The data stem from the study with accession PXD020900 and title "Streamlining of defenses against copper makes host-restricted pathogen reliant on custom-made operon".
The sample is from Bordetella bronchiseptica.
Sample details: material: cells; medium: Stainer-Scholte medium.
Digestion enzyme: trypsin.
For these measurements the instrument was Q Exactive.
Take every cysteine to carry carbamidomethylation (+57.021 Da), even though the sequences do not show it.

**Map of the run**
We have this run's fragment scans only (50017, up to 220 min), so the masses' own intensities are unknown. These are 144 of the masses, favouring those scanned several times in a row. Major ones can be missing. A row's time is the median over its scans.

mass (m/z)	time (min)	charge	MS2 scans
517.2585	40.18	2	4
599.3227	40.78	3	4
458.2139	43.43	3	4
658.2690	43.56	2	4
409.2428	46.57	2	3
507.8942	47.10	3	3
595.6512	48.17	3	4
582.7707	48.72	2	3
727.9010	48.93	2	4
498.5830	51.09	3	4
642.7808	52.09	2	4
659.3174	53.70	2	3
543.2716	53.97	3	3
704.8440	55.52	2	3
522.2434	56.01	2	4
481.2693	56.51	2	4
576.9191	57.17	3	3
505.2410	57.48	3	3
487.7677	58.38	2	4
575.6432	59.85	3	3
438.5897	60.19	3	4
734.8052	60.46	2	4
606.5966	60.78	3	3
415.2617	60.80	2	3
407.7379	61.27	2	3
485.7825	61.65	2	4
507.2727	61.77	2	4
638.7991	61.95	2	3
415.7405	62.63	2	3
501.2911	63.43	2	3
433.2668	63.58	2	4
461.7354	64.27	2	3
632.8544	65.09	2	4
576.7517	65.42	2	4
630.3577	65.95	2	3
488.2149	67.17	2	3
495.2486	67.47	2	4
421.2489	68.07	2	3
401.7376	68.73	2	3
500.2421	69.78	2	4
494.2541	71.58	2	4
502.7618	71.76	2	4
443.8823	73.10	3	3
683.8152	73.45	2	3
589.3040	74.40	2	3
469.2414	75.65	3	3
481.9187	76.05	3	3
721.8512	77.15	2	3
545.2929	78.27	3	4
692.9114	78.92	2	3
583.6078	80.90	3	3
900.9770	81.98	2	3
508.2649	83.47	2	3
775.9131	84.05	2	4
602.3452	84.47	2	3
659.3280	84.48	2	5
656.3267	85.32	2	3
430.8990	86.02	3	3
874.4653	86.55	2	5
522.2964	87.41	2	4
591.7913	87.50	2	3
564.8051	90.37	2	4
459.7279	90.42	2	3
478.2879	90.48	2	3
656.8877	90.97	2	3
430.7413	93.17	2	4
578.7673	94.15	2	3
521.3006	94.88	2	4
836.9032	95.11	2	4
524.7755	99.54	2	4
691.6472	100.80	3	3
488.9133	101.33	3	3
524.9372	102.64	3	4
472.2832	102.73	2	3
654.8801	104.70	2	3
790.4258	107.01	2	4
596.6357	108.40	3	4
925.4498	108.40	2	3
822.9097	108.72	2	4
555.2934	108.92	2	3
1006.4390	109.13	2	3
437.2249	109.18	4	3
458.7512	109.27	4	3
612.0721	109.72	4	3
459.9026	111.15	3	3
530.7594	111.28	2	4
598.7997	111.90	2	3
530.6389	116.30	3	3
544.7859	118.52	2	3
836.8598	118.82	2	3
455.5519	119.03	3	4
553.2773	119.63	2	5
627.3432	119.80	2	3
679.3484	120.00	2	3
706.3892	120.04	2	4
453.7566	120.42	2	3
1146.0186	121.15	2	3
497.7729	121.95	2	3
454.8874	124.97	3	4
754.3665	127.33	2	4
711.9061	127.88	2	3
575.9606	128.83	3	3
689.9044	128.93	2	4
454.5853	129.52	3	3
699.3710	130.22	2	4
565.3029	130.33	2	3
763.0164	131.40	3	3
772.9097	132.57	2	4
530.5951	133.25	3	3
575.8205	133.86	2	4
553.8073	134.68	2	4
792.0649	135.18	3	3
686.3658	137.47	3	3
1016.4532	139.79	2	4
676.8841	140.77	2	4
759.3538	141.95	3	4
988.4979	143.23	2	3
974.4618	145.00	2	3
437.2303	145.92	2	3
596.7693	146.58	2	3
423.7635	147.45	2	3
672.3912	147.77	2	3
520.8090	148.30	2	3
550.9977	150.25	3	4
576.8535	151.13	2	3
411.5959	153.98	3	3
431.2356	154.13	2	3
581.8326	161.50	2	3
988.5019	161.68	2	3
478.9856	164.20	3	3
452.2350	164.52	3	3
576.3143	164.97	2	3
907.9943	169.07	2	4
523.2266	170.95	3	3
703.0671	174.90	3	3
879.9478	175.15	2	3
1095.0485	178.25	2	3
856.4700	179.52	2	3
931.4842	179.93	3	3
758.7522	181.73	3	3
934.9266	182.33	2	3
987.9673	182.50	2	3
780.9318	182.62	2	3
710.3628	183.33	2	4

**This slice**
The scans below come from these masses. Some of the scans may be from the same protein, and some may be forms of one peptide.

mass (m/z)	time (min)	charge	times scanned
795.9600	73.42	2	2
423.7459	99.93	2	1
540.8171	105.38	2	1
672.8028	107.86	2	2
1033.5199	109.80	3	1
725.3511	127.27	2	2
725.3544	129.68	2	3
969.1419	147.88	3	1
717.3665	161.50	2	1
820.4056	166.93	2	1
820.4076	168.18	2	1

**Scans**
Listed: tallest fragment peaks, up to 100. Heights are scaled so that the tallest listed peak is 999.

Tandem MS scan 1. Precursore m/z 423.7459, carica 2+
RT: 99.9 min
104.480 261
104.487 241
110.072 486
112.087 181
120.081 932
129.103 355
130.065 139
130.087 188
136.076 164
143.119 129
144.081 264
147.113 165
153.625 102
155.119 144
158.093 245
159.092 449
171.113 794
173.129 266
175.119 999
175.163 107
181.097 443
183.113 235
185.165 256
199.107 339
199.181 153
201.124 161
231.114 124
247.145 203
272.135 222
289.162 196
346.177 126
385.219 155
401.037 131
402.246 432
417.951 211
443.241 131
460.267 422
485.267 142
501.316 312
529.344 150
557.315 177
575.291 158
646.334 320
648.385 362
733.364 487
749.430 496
Proposed peptides: {"PTFVIGGR": 0.99}
From: UDP-N-acetylmuramate--L-alanine ligase (murC, Q7WFS3)
Matched peaks:
ion	m/z
immonium R-NH3	112.087
immonium F	120.081
y1-NH3	158.093
a2	171.113
y1	175.119
b2-H2O	181.097
b2	199.107
FV internal	247.145
y3-NH3	272.135
y3	289.162
b3	346.177
y4-NH3	385.219
y4	402.246
y5	501.316
y6	648.385
y7	749.430

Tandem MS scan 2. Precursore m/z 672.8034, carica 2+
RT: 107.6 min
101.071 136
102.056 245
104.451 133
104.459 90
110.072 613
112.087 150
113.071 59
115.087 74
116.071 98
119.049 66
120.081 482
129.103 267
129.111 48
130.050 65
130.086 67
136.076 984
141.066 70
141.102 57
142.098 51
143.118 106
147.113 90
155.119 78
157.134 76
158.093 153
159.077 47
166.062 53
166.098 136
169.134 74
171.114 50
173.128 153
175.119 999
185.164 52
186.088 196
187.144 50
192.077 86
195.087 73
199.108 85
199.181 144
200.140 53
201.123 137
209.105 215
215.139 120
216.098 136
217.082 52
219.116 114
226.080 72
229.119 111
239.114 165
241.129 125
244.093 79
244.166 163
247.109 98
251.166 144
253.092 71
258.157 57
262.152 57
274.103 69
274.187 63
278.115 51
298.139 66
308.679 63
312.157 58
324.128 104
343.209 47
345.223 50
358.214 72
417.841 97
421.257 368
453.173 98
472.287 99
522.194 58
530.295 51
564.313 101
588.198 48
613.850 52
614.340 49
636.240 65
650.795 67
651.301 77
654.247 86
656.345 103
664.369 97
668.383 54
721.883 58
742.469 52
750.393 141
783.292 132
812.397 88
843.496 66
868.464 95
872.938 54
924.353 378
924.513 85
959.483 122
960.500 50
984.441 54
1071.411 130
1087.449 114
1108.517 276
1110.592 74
Proposed peptides: {"TRDCFEDFVR": 0.99}
From: UDP-N-acetylmuramate--L-alanine ligase (murC, Q7WFS3)
Matched peaks:
ion	m/z
immonium E	102.056
immonium R-NH3	112.087
immonium F	120.081
y1-NH3	158.093
y1	175.119
b2-NH3	241.129
b2	258.157
y2	274.187
y3	421.257
y6	812.397
b7	924.353
b8	1071.411
y8	1087.449

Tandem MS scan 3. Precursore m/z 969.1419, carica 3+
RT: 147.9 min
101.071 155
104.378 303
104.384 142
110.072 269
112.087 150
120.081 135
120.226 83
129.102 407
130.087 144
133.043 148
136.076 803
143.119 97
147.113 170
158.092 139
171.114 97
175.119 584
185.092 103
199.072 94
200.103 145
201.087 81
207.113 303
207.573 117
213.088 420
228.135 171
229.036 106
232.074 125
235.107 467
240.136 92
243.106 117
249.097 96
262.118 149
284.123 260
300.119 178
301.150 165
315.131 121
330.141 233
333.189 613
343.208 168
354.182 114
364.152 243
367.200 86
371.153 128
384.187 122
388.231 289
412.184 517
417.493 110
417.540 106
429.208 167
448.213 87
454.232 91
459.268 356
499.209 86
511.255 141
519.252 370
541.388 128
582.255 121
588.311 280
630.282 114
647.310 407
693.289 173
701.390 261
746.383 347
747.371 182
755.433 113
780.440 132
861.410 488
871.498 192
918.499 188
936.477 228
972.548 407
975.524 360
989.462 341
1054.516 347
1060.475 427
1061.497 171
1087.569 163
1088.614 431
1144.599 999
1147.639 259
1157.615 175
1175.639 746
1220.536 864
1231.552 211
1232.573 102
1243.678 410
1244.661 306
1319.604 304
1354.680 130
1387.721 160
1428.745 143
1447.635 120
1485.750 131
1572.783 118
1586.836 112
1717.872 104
Proposed peptides: {"VSRPITTYGLSPDAQVCAQDVQADGTR": 0.99}
From: UDP-N-acetylmuramate--L-alanine ligase (murC, Q7WFS3)
Matched peaks:
ion	m/z
immonium Q	101.071
immonium R-NH3	112.087
immonium C(cam)	133.043
immonium Y	136.076
y1-NH3	158.092
y1	175.119
PDA internal	284.123
SPD internal	300.119
DAQ internal	315.131
y3	333.189
b3	343.208
PDAQ internal	412.184
y4	448.213
PDAQV internal	511.255
y5	519.252
y6-NH3	630.282
y6	647.310
y7	746.383
b7	755.433
y8	861.410
b8	918.499
b9	975.524
y9	989.462
b10	1088.614
a11	1147.639
b11-H2O	1157.615
b11	1175.639
y11	1220.536
y12	1319.604
b13	1387.721
y13	1447.635
b15	1586.836

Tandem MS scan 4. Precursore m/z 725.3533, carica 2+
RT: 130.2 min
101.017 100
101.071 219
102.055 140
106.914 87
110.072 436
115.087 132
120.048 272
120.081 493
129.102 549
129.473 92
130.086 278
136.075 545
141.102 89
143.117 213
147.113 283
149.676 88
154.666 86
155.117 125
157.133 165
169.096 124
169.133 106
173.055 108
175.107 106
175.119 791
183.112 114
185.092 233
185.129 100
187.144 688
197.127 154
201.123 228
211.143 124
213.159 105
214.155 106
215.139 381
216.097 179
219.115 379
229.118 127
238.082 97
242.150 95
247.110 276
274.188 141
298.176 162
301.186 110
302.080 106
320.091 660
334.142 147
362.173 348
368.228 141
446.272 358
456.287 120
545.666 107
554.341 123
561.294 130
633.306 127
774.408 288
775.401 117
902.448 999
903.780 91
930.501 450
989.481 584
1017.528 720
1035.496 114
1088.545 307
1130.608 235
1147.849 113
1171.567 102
Proposed peptides: {"DGM[Oxidation]LSGVNVDATVR": 0.99}
From: 1-(5-phosphoribosyl)-5-[(5-phosphoribosylamino)methylideneamino] imidazole-4-carboxamide isomerase (hisA, Q7WDY0)
Matched peaks:
ion	m/z
b2	173.055
y1	175.119
y2	274.188
b3-H2O	302.080
b3	320.091
y4	446.272
y5	561.294
y7	774.408
y9	930.501
y10	1017.528
y11	1130.608

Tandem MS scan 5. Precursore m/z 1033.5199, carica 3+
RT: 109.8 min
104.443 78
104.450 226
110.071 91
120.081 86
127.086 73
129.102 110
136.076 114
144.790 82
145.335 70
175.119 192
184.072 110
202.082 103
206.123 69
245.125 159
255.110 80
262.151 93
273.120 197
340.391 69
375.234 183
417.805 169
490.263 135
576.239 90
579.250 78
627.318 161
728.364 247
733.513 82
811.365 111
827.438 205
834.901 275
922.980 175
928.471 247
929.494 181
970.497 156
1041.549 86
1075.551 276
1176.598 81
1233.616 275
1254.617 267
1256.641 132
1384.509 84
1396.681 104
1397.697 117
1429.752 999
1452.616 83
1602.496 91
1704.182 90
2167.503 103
Proposed peptides: unassigned

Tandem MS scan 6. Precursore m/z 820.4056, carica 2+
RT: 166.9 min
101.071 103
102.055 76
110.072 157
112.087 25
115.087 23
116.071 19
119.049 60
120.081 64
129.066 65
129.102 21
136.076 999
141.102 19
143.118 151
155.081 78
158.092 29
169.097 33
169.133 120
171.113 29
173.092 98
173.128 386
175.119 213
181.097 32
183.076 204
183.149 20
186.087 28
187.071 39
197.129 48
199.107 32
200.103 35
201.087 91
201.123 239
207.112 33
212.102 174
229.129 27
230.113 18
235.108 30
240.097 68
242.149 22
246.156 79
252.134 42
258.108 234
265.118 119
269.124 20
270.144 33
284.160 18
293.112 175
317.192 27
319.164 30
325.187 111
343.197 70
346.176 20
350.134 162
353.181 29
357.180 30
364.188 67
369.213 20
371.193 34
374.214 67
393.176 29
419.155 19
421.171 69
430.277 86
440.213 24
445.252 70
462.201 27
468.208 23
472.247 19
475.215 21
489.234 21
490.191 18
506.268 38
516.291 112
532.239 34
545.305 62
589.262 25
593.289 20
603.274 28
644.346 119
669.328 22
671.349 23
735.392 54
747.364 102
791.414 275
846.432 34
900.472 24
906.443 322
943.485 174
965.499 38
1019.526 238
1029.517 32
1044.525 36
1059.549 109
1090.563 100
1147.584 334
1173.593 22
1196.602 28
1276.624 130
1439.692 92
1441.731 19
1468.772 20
Proposed peptides: {"SIYEGALDFQAAQAR": 0.99}
From: 1-(5-phosphoribosyl)-5-[(5-phosphoribosylamino)methylideneamino] imidazole-4-carboxamide isomerase (hisA, Q7WDY0)
Matched peaks:
ion	m/z
immonium Q	101.071
immonium E	102.055
immonium R-NH3	112.087
immonium F	120.081
GA internal	129.066
immonium Y	136.076
y1-NH3	158.092
a2	173.128
y1	175.119
EG internal	187.071
QA internal	200.103
b2	201.123
y2-NH3	229.129
GAL internal	242.149
y2	246.156
YE-CO internal	265.118
YE internal	293.112
b3-H2O	346.176
YEG internal	350.134
b3	364.188
y3	374.214
YEGA internal	421.171
y4	445.252
DFQA internal	462.201
b4-H2O	475.215
y5	516.291
b5-H2O	532.239
b6-H2O	603.274
y6	644.346
y7	791.414
y8	906.443
y9	1019.526
y10	1090.563
y11	1147.584
y12	1276.624
y13	1439.692
Looks chimeric with: EAGIPTAVHYPRPIHAQPAYEQYAEGAGATPVSDDLAAR, 5+, precursor 818.81. Ions: b2 201.087, b3 258.108, y3 317.192, b4 371.193, y4 430.277, y5 545.305, y7 747.364, y8 846.432, y9 943.485, y10 1044.525

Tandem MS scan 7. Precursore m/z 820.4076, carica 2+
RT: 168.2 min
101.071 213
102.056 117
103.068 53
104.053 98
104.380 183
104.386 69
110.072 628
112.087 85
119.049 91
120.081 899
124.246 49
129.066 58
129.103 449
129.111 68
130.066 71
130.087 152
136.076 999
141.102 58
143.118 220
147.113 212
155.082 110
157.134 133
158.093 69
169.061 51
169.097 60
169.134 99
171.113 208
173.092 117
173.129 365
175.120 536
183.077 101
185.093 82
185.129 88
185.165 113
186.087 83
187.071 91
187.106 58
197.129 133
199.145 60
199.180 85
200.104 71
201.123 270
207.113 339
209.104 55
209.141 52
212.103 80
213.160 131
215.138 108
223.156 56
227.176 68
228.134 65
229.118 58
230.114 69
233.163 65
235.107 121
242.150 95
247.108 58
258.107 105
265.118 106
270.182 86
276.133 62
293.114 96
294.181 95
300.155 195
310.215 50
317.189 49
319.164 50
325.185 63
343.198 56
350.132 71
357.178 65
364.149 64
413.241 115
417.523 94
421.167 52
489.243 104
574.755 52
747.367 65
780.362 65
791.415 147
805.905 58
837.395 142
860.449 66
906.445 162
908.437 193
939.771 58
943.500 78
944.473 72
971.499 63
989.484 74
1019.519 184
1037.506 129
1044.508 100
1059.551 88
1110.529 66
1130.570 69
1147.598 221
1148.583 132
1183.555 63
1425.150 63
The same precursor as scan 6. Shared peaks include that scan's b2, y1, y7, y8, y9 and y11.
Proposed peptides: {"SIYEGALDFQAAQAR": 0.90}
From: 1-(5-phosphoribosyl)-5-[(5-phosphoribosylamino)methylideneamino] imidazole-4-carboxamide isomerase (hisA, Q7WDY0)
Matched peaks:
ion	m/z
immonium Q	101.071
immonium E	102.056
immonium R-NH3	112.087
immonium F	120.081
immonium Y	136.076
y1-NH3	158.093
a2	173.129
y1	175.120
b2	201.123
GAL internal	242.150
EGA internal	258.107
ALD internal	300.155
YEG internal	350.132
GALD internal	357.178
y7	791.415
y8	906.445
y9	1019.519
y11-NH3	1130.570
y11	1147.598

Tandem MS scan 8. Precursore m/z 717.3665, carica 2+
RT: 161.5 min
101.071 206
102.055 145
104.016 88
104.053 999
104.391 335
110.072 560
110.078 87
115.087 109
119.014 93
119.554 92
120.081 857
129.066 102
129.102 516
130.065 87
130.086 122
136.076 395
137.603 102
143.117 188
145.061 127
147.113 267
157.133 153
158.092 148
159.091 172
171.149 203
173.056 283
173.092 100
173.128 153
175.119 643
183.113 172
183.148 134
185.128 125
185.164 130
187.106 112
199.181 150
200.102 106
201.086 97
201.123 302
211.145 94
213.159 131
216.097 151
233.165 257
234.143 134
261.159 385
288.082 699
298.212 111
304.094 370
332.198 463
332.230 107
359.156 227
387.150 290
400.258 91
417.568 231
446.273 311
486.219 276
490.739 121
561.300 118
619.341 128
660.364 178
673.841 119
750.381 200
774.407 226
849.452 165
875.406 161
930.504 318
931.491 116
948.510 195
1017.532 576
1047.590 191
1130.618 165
Proposed peptides: {"DGDVVVVMGAGSISK": 0.99}
From: UDP-N-acetylmuramate--L-alanine ligase (murC, Q7WFS3)
Matched peaks:
ion	m/z
immonium M	104.053
y1-H2O	129.102
y1-NH3	130.086
a2	145.061
y1	147.113
b2	173.056
AGS internal	216.097
y2	234.143
b3	288.082
VVV internal	298.212
a4	359.156
b4	387.150
b5	486.219
y7	619.341
y8	750.381
y9	849.452
y10-H2O	930.504
y10-NH3	931.491
y10	948.510
y11	1047.590
Looks chimeric with: DGMLSGVNVDATVR, 2+, precursor 717.36. Ions: y1 175.119, b3 304.094, y4 446.273, y5 561.300, y6 660.364, y7 774.407, y10 1017.532, y11 1130.618

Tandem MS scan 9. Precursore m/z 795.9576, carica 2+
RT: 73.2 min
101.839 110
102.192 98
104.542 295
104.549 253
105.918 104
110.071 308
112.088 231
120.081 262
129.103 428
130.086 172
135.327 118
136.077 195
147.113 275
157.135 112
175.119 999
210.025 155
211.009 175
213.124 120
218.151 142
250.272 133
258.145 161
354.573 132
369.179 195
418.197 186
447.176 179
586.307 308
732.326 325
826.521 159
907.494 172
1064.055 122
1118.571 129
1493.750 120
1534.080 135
Proposed peptides: no confident match

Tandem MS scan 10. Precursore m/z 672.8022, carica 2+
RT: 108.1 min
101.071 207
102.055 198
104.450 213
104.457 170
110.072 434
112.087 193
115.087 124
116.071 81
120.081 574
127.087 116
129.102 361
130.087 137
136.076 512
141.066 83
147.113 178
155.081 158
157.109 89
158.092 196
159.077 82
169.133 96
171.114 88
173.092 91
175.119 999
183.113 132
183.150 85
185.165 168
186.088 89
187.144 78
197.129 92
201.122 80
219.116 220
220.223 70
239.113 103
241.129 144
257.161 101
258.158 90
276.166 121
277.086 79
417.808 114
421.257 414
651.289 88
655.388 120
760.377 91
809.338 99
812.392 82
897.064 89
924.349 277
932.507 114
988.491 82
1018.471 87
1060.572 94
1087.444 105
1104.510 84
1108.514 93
The same precursor as scan 2. The peaks in common include scan 2's b2, b7, y1, y3, y6 and y8.
Proposed peptides: {"TRDCFEDFVR": 0.99}
From: UDP-N-acetylmuramate--L-alanine ligase (murC, Q7WFS3)
Matched peaks:
ion	m/z
immonium E	102.055
immonium R-NH3	112.087
immonium F	120.081
y1-H2O	157.109
y1-NH3	158.092
y1	175.119
b2-NH3	241.129
y2-NH3	257.161
b2	258.158
y3	421.257
b6	809.338
y6	812.392
b7	924.349
y8	1087.444

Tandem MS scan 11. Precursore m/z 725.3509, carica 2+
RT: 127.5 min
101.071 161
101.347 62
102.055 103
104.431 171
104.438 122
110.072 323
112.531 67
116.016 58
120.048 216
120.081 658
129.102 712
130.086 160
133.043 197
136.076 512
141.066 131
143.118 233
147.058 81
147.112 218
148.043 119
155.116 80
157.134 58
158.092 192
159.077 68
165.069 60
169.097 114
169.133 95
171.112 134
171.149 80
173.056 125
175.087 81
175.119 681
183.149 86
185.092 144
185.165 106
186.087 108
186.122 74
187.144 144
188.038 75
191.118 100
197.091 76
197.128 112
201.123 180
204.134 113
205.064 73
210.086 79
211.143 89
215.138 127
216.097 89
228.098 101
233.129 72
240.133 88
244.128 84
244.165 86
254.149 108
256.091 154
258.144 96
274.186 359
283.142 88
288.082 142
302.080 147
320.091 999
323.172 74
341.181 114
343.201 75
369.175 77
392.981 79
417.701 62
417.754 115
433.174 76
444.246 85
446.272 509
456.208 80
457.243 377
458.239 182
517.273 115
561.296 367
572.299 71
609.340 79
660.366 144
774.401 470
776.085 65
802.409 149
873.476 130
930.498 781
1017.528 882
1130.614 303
Same precursor as scan 4, but 3 min earlier. The peaks in common include that scan's y1, y2, y4, y5, y7, y9, y10 and y11.
Proposed peptides: {"DGM[Oxidation]LSGVNVDATVR": 0.99}
From: 1-(5-phosphoribosyl)-5-[(5-phosphoribosylamino)methylideneamino] imidazole-4-carboxamide isomerase (hisA, Q7WDY0)
Matched peaks:
ion	m/z
y1-NH3	158.092
b2	173.056
y1	175.119
LS internal	201.123
GM[Oxidation] internal	205.064
LSG-H2O internal	240.133
SGV internal	244.128
b3-CH4SO	256.091
LSG internal	258.144
y2	274.186
b3-H2O	302.080
b3	320.091
b4-CH4SO	369.175
b4	433.174
y4	446.272
b5-CH4SO	456.208
y9-NH3^2	457.243
y5	561.296
y6	660.366
y7	774.401
y8	873.476
y9	930.498
y10	1017.528
y11	1130.614

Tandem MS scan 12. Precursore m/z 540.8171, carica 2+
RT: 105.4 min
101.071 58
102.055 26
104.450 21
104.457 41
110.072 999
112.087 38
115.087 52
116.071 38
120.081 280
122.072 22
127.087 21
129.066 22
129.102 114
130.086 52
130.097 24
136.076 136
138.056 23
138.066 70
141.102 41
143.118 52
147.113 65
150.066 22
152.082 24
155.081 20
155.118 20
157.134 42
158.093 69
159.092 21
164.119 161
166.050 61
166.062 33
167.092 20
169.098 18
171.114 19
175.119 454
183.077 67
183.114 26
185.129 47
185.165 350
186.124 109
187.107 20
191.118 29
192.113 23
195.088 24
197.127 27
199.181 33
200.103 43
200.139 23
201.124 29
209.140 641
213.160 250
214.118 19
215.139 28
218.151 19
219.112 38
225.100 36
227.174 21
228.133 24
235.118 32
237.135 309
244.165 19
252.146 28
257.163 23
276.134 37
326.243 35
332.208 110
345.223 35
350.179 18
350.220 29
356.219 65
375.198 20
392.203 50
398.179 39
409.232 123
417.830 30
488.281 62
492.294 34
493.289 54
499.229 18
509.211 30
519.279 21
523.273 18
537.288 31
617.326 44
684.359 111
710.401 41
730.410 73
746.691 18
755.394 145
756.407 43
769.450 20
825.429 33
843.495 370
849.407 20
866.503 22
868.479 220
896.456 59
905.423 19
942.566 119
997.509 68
Proposed peptides: {"IVLAFQPHR": 0.95}
From: UDP-N-acetylmuramate--L-alanine ligase (murC, Q7WFS3)
Matched peaks:
ion	m/z
immonium Q	101.071
immonium H	110.072
immonium R-NH3	112.087
immonium F	120.081
LA-CO internal	157.134
y1-NH3	158.093
y1	175.119
LA internal	185.129
a2	185.165
AF-CO internal	191.118
b2	213.160
AF internal	219.112
PH internal	235.118
FQ internal	276.134
b3	326.243
y3-NH3	392.203
y3	409.232
y4-H2O	519.279
y4	537.288
y5	684.359
y6	755.394
y7	868.479
Looks chimeric with: HVLLEIAER, 2+, precursor 540.31. Ions: b2 237.135, b3 350.220, y3 375.198, y4 488.281, y5 617.326, y6 730.410, y7 843.495, y8 942.566

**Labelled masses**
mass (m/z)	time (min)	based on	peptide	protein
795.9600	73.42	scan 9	unknown	-
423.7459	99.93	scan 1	PTFVIGGR	murC
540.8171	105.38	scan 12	IVLAFQPHR	murC
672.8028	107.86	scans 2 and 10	TRDCFEDFVR	murC
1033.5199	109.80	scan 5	unknown	-
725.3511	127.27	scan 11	DGM[Oxidation]LSGVNVDATVR	hisA
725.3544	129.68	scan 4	DGM[Oxidation]LSGVNVDATVR	hisA
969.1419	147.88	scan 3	VSRPITTYGLSPDAQVCAQDVQADGTR	murC
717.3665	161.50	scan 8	DGDVVVVMGAGSISK	murC
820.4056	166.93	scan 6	SIYEGALDFQAAQAR	hisA
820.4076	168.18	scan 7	SIYEGALDFQAAQAR	hisA

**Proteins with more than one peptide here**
- Scans 1, 2, 3, 8, 10 and 12: 5 peptides of UDP-N-acetylmuramate--L-alanine ligase (murC, Q7WFS3). These scans cover residues 134-141, 229-255, 364-372, 376-385 and 445-459 of its 468 residues.
- Scans 4, 6, 7 and 11: 2 peptides of 1-(5-phosphoribosyl)-5-[(5-phosphoribosylamino)methylideneamino] imidazole-4-carboxamide isomerase (hisA, Q7WDY0). These scans cover residues 173-186 and 226-240 of its 246 residues.